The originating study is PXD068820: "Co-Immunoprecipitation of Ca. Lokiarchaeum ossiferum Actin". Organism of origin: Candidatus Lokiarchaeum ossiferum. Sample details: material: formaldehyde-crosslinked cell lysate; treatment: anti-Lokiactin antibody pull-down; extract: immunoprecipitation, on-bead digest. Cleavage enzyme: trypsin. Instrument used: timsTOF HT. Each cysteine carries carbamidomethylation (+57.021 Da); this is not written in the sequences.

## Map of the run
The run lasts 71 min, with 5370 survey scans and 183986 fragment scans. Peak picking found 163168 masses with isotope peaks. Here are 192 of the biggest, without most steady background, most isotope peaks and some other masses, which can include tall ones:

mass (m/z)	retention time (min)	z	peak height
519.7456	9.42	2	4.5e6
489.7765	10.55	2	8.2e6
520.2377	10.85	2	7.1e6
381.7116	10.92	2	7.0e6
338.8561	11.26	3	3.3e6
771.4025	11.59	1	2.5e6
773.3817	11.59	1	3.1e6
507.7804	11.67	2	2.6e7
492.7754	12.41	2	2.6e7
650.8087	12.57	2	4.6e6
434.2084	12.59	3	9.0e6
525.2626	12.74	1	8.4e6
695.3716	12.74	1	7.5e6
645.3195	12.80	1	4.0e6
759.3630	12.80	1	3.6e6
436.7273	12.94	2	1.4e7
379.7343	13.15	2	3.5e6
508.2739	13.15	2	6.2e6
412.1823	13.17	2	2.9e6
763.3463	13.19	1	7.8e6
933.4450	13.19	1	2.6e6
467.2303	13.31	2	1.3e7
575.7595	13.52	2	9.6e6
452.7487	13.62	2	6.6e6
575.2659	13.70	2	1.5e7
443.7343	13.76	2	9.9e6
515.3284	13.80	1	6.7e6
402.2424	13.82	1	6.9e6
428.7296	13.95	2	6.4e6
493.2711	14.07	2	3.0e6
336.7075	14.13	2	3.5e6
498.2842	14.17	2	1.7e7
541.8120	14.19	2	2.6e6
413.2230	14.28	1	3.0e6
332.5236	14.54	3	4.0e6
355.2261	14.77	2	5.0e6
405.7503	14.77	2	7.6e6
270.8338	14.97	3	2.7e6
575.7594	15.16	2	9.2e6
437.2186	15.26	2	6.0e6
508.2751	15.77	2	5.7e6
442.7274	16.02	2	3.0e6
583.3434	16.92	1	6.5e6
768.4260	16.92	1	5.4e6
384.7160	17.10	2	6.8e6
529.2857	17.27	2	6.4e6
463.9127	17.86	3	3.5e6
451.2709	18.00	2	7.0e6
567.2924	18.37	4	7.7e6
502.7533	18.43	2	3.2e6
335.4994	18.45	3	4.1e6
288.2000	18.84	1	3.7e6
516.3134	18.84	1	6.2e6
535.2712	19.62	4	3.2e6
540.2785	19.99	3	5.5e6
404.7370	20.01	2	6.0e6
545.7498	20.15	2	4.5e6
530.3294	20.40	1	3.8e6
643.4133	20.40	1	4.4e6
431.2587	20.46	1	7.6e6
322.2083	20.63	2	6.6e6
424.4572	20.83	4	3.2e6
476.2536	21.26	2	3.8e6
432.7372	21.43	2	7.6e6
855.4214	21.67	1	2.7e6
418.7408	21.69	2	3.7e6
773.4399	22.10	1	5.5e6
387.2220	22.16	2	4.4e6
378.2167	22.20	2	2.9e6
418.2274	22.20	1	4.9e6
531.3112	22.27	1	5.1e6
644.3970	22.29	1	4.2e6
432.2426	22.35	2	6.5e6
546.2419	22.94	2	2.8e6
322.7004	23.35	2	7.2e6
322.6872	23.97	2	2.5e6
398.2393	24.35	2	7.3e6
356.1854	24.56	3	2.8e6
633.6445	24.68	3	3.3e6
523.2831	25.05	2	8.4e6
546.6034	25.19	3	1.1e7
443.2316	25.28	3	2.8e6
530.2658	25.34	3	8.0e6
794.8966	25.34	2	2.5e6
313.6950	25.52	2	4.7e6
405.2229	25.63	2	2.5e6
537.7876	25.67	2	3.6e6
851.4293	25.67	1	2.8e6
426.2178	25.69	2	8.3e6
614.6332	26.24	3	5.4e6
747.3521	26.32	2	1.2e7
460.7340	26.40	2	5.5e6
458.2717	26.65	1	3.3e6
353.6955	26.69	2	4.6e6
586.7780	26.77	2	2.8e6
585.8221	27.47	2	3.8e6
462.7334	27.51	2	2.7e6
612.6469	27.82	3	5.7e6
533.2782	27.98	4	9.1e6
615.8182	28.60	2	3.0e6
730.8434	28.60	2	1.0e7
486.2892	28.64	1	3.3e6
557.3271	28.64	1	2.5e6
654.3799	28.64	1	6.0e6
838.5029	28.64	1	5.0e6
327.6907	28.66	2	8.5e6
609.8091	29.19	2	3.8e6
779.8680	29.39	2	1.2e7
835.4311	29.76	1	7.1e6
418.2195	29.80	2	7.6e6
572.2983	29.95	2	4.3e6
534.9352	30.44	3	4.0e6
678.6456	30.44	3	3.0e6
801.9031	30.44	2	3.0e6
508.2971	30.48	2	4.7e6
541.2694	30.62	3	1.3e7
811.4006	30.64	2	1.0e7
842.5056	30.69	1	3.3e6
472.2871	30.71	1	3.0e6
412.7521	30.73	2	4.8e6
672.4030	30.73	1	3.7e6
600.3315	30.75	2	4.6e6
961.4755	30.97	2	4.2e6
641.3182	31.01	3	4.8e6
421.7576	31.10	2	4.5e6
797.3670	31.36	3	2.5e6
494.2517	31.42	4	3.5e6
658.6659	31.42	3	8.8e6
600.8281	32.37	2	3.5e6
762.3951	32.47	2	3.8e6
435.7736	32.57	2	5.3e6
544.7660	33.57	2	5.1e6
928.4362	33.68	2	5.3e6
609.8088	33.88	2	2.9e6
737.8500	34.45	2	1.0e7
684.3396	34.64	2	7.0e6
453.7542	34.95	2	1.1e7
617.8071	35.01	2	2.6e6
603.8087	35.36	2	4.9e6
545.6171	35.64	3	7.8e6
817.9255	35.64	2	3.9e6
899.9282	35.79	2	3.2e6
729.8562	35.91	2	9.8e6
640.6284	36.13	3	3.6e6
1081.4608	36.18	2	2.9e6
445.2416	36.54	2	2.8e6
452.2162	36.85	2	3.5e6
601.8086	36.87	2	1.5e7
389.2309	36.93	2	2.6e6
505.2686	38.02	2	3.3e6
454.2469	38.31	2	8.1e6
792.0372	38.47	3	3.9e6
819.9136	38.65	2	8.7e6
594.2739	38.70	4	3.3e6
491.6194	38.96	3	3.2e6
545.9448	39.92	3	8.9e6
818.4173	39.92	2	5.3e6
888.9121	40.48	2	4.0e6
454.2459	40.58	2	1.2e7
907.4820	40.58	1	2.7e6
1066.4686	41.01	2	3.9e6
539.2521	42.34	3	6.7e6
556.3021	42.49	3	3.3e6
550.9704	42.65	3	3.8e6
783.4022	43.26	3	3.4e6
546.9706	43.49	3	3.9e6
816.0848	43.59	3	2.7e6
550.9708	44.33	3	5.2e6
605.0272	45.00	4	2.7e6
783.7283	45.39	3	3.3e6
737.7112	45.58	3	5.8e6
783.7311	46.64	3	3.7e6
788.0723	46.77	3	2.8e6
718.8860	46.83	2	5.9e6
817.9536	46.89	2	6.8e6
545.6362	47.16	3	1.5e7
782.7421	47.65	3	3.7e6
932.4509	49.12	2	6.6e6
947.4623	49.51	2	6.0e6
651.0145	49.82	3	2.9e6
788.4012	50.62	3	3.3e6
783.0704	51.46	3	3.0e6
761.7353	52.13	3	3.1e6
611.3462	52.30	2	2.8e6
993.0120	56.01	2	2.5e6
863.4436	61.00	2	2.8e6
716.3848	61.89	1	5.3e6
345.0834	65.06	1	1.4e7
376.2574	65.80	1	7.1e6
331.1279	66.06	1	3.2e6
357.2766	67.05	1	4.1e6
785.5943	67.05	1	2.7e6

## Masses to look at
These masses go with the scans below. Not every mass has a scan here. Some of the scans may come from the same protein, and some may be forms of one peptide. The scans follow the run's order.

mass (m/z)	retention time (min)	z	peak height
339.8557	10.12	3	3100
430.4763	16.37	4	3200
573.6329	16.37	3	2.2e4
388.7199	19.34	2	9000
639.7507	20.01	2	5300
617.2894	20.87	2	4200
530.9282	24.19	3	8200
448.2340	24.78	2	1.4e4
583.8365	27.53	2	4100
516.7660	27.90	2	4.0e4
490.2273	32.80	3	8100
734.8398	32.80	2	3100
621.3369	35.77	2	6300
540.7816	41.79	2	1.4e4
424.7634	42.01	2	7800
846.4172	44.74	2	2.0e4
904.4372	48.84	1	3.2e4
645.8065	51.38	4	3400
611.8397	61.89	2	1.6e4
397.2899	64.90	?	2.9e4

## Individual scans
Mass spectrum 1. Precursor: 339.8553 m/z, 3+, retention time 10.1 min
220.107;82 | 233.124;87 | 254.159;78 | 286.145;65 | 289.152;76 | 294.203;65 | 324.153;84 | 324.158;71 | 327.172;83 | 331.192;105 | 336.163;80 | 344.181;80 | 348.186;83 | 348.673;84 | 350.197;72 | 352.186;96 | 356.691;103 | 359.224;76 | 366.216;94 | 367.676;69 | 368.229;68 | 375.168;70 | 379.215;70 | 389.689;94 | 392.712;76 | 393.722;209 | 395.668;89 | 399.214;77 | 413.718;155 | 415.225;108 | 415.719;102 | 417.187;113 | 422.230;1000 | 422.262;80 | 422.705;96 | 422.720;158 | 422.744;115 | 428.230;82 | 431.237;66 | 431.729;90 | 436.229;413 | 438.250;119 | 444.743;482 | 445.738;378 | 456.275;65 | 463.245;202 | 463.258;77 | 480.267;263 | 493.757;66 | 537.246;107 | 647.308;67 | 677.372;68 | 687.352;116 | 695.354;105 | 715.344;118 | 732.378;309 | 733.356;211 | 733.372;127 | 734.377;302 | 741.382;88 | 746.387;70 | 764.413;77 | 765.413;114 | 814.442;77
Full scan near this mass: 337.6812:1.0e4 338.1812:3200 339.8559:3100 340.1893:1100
Fragment matches: none
Ranking: none found

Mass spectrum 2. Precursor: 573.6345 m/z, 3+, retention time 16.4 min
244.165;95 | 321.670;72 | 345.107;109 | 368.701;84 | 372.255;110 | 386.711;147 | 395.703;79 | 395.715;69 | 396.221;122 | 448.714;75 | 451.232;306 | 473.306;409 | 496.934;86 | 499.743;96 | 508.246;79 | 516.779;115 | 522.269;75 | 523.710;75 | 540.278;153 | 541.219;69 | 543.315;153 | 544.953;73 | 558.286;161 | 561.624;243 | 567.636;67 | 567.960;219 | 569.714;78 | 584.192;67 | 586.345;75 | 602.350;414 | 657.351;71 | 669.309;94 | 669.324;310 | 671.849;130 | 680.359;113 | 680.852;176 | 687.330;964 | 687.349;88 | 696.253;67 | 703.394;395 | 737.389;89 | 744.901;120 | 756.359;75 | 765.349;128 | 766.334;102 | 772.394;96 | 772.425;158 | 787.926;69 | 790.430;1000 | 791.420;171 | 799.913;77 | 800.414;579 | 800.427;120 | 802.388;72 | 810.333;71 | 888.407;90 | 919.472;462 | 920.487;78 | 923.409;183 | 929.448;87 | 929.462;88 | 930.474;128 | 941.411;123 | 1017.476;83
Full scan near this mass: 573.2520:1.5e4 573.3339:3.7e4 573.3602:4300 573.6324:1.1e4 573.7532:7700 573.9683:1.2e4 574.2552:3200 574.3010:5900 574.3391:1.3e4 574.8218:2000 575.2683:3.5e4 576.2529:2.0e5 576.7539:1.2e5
Fragment matches:
| m/z | ion |
|---|---|
| 244.165 | y2 |
| 372.255 | y3 |
| 473.306 | y4 |
| 602.350 | y5 |
| 703.394 | y6 |
| 790.430 | y7 |
| 395.715 | y7^2 |
| 919.472 | y8 |
| 516.779 | y9^2 |
| 680.359 | y12^2 |
| 787.926 | y14^2 |
| 558.286 | b6 |
| 687.330 | b7 |
| 800.414 | b8 |
| 929.462 | b9 |
| 772.425 | y7-18 |
| 386.711 | y7-18^2 |
| 451.232 | y8-18^2 |
| 671.849 | y12-17^2 |
| 540.278 | b6-18 |
| 669.324 | b7-18 |
| 499.743 | b10-18^2 |
| 567.636 | prec-18^3 |
| 567.960 | prec-17^3 |
Ranking:
1. SGSKPTEIESTETKPK (0.99)

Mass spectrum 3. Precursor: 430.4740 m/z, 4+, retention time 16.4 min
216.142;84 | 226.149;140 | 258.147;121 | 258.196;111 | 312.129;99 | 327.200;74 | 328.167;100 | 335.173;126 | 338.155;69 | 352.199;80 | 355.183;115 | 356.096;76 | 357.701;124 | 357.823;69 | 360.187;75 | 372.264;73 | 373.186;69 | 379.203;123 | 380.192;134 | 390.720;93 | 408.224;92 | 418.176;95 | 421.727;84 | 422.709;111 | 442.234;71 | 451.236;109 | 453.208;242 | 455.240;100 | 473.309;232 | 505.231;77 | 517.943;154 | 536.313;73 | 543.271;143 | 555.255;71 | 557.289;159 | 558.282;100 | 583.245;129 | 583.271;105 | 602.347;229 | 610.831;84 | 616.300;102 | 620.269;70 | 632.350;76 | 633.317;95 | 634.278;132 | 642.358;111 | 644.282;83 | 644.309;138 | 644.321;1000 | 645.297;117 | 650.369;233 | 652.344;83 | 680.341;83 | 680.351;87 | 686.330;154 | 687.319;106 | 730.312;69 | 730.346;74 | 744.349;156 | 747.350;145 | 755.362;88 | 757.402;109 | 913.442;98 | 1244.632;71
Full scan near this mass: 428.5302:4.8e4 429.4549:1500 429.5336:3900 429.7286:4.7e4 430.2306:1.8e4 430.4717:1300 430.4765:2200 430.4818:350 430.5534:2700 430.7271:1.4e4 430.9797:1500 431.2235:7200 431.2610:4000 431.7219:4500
The same neutral mass as scan 2, at another charge and at about the same time. Recurring here: scan 2's b6, b7, y3, y4, y5 and y12^2.
Fragment matches:
| m/z | ion |
|---|---|
| 372.264 | y3 |
| 473.309 | y4 |
| 602.347 | y5 |
| 352.199 | y6^2 |
| 680.351 | y12^2 |
| 360.187 | b4 |
| 558.282 | b6 |
| 687.319 | b7 |
| 451.236 | y8-18^2 |
| 1244.632 | y11-18 |
Ranking:
1. SGSKPTEIESTETKPK (0.90)

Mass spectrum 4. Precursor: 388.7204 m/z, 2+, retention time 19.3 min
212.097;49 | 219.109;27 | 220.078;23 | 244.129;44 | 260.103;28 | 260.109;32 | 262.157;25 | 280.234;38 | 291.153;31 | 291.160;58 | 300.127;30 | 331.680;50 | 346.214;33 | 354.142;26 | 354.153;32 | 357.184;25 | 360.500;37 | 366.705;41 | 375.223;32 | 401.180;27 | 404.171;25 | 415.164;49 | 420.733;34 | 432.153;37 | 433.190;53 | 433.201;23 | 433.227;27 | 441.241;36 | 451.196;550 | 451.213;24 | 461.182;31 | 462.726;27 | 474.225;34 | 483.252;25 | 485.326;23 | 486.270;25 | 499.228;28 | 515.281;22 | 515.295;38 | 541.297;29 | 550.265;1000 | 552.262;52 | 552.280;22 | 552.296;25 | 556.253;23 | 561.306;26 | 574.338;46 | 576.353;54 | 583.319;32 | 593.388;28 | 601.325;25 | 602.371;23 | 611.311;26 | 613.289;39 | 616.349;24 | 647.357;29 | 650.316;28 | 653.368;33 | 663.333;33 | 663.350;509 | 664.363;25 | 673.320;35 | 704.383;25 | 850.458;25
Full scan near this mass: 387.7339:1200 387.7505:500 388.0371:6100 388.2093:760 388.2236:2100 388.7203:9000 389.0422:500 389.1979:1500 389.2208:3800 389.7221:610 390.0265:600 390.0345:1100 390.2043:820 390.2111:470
Fragment matches:
| m/z | ion |
|---|---|
| 451.196 | y4 |
| 550.265 | y5 |
| 663.350 | y6 |
| 486.270 | b4 |
| 433.190 | y4-18 |
Ranking:
1. IIVCSGK (0.60)

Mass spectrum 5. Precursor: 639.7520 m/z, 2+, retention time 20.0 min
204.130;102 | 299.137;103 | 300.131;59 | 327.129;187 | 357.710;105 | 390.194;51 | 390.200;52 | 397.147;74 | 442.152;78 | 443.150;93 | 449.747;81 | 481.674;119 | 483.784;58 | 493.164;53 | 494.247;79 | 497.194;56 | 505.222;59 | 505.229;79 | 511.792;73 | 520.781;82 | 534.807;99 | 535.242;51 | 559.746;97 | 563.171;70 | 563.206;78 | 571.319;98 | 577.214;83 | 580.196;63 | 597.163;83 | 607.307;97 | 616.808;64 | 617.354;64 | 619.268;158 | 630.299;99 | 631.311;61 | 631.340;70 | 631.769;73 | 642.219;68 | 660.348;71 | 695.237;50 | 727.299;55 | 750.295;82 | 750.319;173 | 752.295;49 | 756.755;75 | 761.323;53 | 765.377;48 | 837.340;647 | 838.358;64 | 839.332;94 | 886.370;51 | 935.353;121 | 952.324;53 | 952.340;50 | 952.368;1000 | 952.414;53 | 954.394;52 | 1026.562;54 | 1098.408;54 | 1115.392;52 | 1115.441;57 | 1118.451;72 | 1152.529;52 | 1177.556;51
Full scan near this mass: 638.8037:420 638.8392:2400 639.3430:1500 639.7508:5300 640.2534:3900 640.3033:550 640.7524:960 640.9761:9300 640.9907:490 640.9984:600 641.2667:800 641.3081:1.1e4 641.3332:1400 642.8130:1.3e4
Fragment matches:
| m/z | ion |
|---|---|
| 390.200 | y3 |
| 505.222 | y4 |
| 619.268 | y5 |
| 750.319 | y6 |
| 837.340 | y7 |
| 952.368 | y8 |
| 1115.441 | y9 |
| 327.129 | b2 |
| 935.353 | y8-17 |
| 1098.408 | y9-17 |
| 642.219 | b5-18 |
| 299.137 | a2 |
Ranking:
1. YYDSMNDDQK (0.99)

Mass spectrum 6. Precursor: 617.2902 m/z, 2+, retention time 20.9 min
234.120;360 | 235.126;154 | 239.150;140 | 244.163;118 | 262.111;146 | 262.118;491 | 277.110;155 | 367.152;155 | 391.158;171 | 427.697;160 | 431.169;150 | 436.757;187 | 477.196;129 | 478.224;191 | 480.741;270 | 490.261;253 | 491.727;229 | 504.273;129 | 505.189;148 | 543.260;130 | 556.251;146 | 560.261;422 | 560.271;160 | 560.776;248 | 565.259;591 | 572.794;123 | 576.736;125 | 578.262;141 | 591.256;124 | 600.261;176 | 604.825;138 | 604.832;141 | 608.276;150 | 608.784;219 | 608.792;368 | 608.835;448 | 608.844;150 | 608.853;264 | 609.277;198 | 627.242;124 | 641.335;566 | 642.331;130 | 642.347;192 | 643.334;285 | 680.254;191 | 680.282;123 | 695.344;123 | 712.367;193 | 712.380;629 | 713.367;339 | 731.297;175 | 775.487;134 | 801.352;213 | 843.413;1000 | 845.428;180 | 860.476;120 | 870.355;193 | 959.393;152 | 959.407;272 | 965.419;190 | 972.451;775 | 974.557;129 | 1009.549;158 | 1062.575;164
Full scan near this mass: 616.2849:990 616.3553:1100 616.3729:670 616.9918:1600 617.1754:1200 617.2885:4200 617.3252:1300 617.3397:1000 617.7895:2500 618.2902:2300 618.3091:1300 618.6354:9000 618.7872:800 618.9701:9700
Fragment matches:
| m/z | ion |
|---|---|
| 504.273 | y5 |
| 641.335 | y6 |
| 712.380 | y7 |
| 843.413 | y8 |
| 972.451 | y9 |
| 560.271 | y10^2 |
| 262.118 | b2 |
| 391.158 | b3 |
| 959.407 | b9 |
| 695.344 | y7-17 |
| 478.224 | y9-17^2 |
| 870.355 | b8-18 |
| 234.120 | a2 |
| 608.276 | prec-18^2 |
| 608.784 | prec-17^2 |
Ranking:
1. NFEMAHASAQK (0.99)

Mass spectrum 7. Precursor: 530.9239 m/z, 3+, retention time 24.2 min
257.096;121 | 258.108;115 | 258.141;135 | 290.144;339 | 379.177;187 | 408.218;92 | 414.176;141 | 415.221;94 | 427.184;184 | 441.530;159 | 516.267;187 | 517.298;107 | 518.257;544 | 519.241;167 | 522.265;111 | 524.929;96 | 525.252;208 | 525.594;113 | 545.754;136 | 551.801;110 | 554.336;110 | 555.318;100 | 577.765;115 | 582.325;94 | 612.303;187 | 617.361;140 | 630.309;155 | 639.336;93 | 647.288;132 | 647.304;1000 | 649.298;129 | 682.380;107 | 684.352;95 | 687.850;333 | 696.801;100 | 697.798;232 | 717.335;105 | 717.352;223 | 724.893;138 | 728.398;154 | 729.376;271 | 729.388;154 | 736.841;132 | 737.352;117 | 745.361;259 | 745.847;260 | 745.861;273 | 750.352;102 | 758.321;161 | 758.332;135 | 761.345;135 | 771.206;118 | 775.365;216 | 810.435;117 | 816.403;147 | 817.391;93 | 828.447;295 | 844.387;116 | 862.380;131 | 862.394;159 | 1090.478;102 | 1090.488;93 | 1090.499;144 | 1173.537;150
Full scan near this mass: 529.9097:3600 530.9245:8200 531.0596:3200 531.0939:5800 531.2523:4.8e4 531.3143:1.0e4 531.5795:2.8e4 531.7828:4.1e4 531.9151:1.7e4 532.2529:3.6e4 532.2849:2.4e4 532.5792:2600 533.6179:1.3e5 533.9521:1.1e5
Fragment matches:
| m/z | ion |
|---|---|
| 290.144 | y2 |
| 518.257 | y4 |
| 647.304 | y5 |
| 775.365 | y6 |
| 862.394 | y7 |
| 1090.499 | y9 |
| 545.754 | y9^2 |
| 687.850 | y12^2 |
| 745.361 | y13^2 |
| 630.309 | b6 |
| 729.376 | b7 |
| 816.403 | b8 |
| 758.332 | y6-17 |
| 379.177 | y6-18^2 |
| 844.387 | y7-18 |
| 736.841 | y13-17^2 |
| 612.303 | b6-18 |
| 524.929 | prec-18^3 |
| 525.252 | prec-17^3 |
| 258.108 | internal QE |
| 415.221 | internal VEVS |
| 745.861 | y13^2 iso1 |
Ranking:
1. TDGKVEVSQEDIDR (0.99)

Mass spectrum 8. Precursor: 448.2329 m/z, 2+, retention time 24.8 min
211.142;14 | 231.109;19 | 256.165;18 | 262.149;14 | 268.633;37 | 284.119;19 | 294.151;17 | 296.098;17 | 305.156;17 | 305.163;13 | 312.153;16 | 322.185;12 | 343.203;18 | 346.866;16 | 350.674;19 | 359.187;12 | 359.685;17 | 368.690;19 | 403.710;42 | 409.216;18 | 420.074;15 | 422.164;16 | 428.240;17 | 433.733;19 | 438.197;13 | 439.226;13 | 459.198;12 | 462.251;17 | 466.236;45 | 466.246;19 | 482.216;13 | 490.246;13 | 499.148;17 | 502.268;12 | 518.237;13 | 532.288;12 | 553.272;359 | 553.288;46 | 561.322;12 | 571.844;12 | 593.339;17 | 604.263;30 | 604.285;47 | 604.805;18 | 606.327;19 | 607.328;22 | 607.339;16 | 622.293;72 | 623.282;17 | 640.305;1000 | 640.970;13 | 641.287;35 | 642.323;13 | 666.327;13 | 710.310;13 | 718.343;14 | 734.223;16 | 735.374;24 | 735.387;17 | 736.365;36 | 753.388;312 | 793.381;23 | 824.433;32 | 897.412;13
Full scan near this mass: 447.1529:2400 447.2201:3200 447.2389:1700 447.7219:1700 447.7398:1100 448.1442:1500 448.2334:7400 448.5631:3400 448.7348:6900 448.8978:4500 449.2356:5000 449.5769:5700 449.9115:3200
Fragment matches:
| m/z | ion |
|---|---|
| 322.185 | y2 |
| 409.216 | y3 |
| 466.236 | y4 |
| 553.272 | y5 |
| 640.305 | y6 |
| 753.388 | y7 |
| 824.433 | y8 |
| 256.165 | b3 |
| 343.203 | b4 |
| 305.163 | y2-17 |
| 622.293 | y6-18 |
| 623.282 | y6-17 |
| 735.374 | y7-18 |
| 736.365 | y7-17 |
| 368.690 | y7-17^2 |
| 403.710 | y8-18^2 |
| 439.226 | prec-18^2 |
Ranking:
1. AAISSGSFR (0.99)

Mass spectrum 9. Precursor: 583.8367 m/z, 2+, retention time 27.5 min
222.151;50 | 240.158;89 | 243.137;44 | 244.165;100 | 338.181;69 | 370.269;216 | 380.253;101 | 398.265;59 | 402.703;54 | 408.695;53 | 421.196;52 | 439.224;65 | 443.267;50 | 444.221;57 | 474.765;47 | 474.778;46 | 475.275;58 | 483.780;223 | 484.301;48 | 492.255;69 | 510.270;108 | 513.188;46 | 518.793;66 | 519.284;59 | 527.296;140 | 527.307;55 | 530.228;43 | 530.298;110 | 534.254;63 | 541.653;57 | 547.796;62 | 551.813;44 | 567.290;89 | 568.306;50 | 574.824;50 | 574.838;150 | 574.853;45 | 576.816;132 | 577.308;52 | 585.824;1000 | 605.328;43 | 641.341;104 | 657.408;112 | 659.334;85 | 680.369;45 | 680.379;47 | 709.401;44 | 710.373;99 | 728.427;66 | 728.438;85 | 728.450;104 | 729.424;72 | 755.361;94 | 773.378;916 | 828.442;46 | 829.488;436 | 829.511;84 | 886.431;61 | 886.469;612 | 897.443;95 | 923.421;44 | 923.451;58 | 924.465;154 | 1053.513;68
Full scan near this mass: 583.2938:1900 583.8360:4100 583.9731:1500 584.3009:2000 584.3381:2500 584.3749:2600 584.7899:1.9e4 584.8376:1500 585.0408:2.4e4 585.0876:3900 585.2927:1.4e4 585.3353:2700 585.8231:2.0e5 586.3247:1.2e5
Fragment matches:
| m/z | ion |
|---|---|
| 657.408 | y6 |
| 728.438 | y7 |
| 829.488 | y8 |
| 483.780 | y9^2 |
| 527.296 | y10^2 |
| 338.181 | b3 |
| 439.224 | b4 |
| 510.270 | b5 |
| 474.778 | y9-18^2 |
| 492.255 | b5-18 |
| 574.824 | prec-18^2 |
Ranking:
1. ISHTALANAIR (0.99)

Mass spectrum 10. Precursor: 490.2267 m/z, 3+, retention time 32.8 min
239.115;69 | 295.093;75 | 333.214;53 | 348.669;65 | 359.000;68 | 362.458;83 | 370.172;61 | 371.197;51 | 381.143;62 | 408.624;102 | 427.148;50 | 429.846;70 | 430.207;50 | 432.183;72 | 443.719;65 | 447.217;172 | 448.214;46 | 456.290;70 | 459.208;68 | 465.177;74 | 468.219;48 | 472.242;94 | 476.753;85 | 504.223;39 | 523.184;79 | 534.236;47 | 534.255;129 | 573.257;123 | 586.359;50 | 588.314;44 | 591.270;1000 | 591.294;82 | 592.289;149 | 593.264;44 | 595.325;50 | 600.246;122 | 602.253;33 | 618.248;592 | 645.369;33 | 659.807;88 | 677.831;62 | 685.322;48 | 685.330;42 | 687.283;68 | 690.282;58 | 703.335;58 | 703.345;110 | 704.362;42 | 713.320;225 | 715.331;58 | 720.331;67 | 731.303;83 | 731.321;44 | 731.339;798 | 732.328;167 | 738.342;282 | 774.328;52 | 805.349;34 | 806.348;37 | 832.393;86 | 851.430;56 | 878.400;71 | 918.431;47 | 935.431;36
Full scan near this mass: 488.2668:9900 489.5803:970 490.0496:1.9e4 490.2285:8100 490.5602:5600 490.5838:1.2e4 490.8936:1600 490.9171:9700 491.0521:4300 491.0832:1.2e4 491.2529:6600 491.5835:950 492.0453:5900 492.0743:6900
Fragment matches:
| m/z | ion |
|---|---|
| 447.217 | y5 |
| 534.255 | y6 |
| 591.270 | y7 |
| 738.342 | y8 |
| 851.430 | y9 |
| 239.115 | b2 |
| 618.248 | b5 |
| 731.339 | b6 |
| 878.400 | b7 |
| 935.431 | b8 |
| 468.219 | b8^2 |
| 573.257 | y7-18 |
| 720.331 | y8-18 |
| 600.246 | b5-18 |
| 713.320 | b6-18 |
| 459.208 | b8-18^2 |
| 703.345 | a6 |
Ranking:
1. THTYDLFGSGGGEK (0.90)

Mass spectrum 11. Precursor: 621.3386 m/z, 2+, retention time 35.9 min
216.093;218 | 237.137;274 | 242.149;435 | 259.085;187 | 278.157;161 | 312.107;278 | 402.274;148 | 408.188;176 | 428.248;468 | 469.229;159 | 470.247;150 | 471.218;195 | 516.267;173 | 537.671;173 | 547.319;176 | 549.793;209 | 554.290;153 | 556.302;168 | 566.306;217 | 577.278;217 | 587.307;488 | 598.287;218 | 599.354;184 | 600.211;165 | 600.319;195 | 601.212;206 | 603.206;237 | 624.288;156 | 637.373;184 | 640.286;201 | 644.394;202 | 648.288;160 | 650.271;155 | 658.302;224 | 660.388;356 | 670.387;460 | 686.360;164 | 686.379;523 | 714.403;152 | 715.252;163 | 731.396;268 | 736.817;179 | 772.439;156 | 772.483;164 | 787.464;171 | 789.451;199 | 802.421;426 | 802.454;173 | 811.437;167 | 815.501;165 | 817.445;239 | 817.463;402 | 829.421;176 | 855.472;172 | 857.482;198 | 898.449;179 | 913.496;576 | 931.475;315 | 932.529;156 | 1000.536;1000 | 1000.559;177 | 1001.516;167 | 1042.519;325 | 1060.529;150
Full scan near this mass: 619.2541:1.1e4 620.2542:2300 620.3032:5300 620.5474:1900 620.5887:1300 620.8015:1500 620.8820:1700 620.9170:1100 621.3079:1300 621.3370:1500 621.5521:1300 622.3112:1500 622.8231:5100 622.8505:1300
Fragment matches:
| m/z | ion |
|---|---|
| 587.307 | y5 |
| 686.379 | y6 |
| 913.496 | y9 |
| 1000.536 | y10 |
| 242.149 | b2 |
| 556.302 | b6 |
| 637.373 | b7-18 |
Ranking:
1. IQSGAVVDDLPK (0.90)

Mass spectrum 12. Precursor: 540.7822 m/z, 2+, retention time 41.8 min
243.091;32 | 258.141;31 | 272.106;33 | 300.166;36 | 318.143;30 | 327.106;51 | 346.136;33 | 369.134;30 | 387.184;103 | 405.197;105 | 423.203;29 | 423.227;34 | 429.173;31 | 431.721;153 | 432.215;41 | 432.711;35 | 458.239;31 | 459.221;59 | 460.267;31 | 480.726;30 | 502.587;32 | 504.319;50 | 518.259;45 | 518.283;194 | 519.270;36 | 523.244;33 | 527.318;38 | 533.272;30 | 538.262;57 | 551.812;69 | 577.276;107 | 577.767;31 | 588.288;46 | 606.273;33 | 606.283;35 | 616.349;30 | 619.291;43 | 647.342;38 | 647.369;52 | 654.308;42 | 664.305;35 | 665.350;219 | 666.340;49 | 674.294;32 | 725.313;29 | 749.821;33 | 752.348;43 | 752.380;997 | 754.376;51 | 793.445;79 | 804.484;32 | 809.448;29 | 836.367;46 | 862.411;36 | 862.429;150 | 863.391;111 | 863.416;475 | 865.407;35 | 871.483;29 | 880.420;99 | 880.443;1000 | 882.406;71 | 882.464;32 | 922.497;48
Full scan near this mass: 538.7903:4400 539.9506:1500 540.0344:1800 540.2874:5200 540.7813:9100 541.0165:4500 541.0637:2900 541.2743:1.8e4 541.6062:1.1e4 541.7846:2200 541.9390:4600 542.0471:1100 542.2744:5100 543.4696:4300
Fragment matches:
| m/z | ion |
|---|---|
| 405.197 | y3 |
| 518.283 | y4 |
| 665.350 | y5 |
| 752.380 | y6 |
| 880.443 | y7 |
| 258.141 | y2-18 |
| 387.184 | y3-18 |
| 647.342 | y5-18 |
| 862.429 | y7-18 |
| 863.416 | y7-17 |
| 431.721 | y7-18^2 |
| 432.215 | y7-17^2 |
Ranking:
1. SIQSFLEEK (0.99)

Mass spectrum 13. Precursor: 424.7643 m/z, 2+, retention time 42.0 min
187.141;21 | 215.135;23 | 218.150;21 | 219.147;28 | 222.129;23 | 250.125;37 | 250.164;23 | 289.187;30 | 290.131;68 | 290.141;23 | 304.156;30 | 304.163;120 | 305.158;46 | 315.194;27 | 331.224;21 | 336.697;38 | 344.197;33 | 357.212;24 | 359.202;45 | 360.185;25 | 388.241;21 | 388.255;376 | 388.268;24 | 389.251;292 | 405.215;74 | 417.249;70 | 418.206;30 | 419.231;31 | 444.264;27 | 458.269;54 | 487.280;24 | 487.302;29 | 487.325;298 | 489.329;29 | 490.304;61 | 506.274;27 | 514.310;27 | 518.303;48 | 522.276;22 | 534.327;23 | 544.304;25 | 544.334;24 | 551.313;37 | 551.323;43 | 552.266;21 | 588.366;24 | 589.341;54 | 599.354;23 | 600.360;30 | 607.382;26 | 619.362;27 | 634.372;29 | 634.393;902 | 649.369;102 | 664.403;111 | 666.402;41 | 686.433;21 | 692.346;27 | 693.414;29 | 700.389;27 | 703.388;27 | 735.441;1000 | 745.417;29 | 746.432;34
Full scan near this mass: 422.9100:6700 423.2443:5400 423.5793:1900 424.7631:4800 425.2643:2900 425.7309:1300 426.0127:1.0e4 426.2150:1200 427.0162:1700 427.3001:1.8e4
Fragment matches:
| m/z | ion |
|---|---|
| 218.150 | y2 |
| 388.255 | y4 |
| 487.325 | y5 |
| 634.393 | y6 |
| 735.441 | y7 |
| 518.303 | b5 |
| 344.197 | b3-18 |
| 187.141 | a2 |
| 490.304 | a5 |
| 405.215 | internal TFVG |
| 417.249 | internal FVGL |
Ranking:
1. LTFVGLAK (0.95)

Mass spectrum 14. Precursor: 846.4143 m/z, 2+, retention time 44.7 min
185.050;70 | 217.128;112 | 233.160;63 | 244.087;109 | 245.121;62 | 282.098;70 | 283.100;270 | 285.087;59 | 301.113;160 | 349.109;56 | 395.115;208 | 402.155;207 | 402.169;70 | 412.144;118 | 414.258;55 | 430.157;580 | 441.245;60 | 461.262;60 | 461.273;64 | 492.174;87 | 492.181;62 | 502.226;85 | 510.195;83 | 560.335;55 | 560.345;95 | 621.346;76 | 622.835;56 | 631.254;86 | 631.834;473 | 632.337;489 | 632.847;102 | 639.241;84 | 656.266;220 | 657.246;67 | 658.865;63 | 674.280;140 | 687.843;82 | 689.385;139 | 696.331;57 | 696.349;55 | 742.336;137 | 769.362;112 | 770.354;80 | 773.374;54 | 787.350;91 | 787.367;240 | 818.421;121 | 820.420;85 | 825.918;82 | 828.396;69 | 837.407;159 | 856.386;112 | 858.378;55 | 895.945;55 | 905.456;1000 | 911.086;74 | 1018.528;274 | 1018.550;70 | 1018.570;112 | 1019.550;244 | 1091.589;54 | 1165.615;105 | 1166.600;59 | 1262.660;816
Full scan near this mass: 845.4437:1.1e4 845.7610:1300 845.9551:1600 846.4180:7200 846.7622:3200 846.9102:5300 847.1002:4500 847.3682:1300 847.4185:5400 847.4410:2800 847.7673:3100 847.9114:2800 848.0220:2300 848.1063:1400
Fragment matches:
| m/z | ion |
|---|---|
| 461.273 | y4 |
| 560.345 | y5 |
| 689.385 | y6 |
| 818.421 | y7 |
| 905.456 | y8 |
| 1018.550 | y9 |
| 1165.615 | y10 |
| 1262.660 | y11 |
| 631.834 | y11^2 |
| 696.349 | y12^2 |
| 301.113 | b3 |
| 430.157 | b4 |
| 674.280 | b6 |
| 787.367 | b7 |
| 622.835 | y11-18^2 |
| 687.843 | y12-17^2 |
| 773.374 | y14-17^2 |
| 283.100 | b3-18 |
| 412.144 | b4-18 |
| 656.266 | b6-18 |
| 657.246 | b6-17 |
| 769.362 | b7-18 |
| 856.386 | b8-18 |
| 837.407 | prec-18^2 |
| 632.337 | y11^2 iso1 |
Ranking:
1. EGNEPFLSEEVSNIK (0.99)

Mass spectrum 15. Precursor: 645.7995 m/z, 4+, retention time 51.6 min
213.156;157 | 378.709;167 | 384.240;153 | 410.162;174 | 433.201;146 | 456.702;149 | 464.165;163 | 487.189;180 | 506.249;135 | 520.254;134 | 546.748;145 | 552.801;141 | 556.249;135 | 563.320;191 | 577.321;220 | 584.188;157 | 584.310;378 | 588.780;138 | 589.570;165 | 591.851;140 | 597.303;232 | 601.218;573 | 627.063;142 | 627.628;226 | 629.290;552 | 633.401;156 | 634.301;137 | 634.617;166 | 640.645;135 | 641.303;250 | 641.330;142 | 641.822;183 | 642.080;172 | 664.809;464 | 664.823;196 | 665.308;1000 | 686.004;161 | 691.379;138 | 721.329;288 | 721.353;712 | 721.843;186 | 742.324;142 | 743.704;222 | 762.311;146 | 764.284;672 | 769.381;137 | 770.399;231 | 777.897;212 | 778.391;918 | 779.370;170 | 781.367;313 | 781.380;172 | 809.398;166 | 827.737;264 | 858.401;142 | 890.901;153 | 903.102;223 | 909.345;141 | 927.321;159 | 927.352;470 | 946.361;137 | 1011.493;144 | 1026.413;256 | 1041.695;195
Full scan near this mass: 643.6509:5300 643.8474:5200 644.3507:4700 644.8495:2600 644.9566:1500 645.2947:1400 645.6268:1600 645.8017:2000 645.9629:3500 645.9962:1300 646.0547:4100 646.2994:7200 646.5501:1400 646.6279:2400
Fragment matches:
| m/z | ion |
|---|---|
| 577.321 | y5 |
| 1011.493 | y9 |
| 506.249 | y9^2 |
| 629.290 | y11^2 |
| 664.809 | y12^2 |
| 721.353 | y13^2 |
| 777.897 | y14^2 |
| 601.218 | b5 |
| 764.284 | b6 |
| 927.352 | b7 |
| 1026.413 | b8 |
| 769.381 | y14-17^2 |
| 584.188 | b5-17 |
| 909.345 | b7-18 |
| 641.303 | prec-18^4 |
Ranking:
1. NQDQDYYVILAMDGETFGHHVK (0.90)

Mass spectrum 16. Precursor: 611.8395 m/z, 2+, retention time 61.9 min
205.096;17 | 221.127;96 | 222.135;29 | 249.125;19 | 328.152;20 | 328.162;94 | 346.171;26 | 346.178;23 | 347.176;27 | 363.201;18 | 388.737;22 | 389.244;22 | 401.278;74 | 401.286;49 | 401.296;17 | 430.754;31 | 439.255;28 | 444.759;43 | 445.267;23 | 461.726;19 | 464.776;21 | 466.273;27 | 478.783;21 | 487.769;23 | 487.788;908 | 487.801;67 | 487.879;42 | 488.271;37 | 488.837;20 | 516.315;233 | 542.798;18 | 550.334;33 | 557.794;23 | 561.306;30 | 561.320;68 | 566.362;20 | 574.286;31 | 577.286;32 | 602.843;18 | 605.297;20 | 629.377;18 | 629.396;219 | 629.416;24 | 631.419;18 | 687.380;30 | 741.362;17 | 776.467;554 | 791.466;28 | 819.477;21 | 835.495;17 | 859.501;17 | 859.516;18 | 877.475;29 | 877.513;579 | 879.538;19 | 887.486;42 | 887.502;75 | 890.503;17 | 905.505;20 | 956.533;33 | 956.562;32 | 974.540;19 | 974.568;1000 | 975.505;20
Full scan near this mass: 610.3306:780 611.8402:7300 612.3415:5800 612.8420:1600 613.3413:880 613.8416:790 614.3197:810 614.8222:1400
Fragment matches:
| m/z | ion |
|---|---|
| 401.286 | y3 |
| 516.315 | y4 |
| 629.396 | y5 |
| 776.467 | y6 |
| 388.737 | y6^2 |
| 877.513 | y7 |
| 439.255 | y7^2 |
| 974.568 | y8 |
| 487.788 | y8^2 |
| 561.320 | y9^2 |
| 249.125 | b2 |
| 346.178 | b3 |
| 859.501 | y7-18 |
| 430.754 | y7-17^2 |
| 956.562 | y8-18 |
| 478.783 | y8-18^2 |
| 328.162 | b3-18 |
| 221.127 | a2 |
| 602.843 | prec-18^2 |
| 574.286 | internal PTFID |
Ranking:
1. TFPTFIDIIR (0.95)

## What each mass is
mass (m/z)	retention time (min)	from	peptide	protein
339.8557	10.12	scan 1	no label	-
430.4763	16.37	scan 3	SGSKPTEIESTETKPK	VWA domain-containing protein (A0ABY6HKT9)
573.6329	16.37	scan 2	SGSKPTEIESTETKPK	VWA domain-containing protein (A0ABY6HKT9)
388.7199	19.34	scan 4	IIVCSGK (uncertain)	Iron-sulfur cluster carrier protein (A0ABY6HVV8), if the peptide is right
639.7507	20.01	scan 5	YYDSMNDDQK	Glycoside hydrolase family 57 N-terminal domain-containing protein (A0ABY6HV39)
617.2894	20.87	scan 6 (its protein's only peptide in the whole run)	NFEMAHASAQK	Tetratricopeptide repeat protein (A0ABY6HLD4) (rests on one peptide)
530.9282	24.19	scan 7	TDGKVEVSQEDIDR	Iron-sulfur cluster carrier protein (A0ABY6HVV8)
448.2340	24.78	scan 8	AAISSGSFR	VWA domain-containing protein (A0ABY6HKT9)
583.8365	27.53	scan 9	ISHTALANAIR	rpl34e
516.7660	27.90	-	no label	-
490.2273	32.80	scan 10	THTYDLFGSGGGEK	Iron-sulfur cluster carrier protein (A0ABY6HVV8)
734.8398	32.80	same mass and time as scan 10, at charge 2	THTYDLFGSGGGEK	Iron-sulfur cluster carrier protein (A0ABY6HVV8)
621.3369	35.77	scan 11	IQSGAVVDDLPK	Uncharacterized protein (A0ABY6HJX2)
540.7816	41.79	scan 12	SIQSFLEEK	VWA domain-containing protein (A0ABY6HKT9)
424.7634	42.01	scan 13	LTFVGLAK	VWA domain-containing protein (A0ABY6HKT9)
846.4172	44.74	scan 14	EGNEPFLSEEVSNIK	VWA domain-containing protein (A0ABY6HKT9)
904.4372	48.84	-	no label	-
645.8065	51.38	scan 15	NQDQDYYVILAMDGETFGHHVK	Glycoside hydrolase family 57 N-terminal domain-containing protein (A0ABY6HV39)
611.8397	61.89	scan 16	TFPTFIDIIR	VWA domain-containing protein (A0ABY6HKT9)
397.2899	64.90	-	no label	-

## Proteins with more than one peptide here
- Scans 2, 3, 8, 12, 13, 14 and 16: 6 peptides of VWA domain-containing protein (NEF87_000413, A0ABY6HKT9). These scans cover residues 28-36, 52-66, 101-109, 137-146, 181-188 and 376-391 of its 452 residues.
- Scans 5 and 15: 2 peptides of Glycoside hydrolase family 57 N-terminal domain-containing protein (NEF87_003680, A0ABY6HV39). These scans cover residues 202-223 and 312-321 of its 401 residues.
- Scans 7 and 10: 2 peptides of Iron-sulfur cluster carrier protein (NEF87_003277, A0ABY6HVV8). These scans cover residues 2-15 and 226-239 of its 293 residues. Scan 4 may belong here too.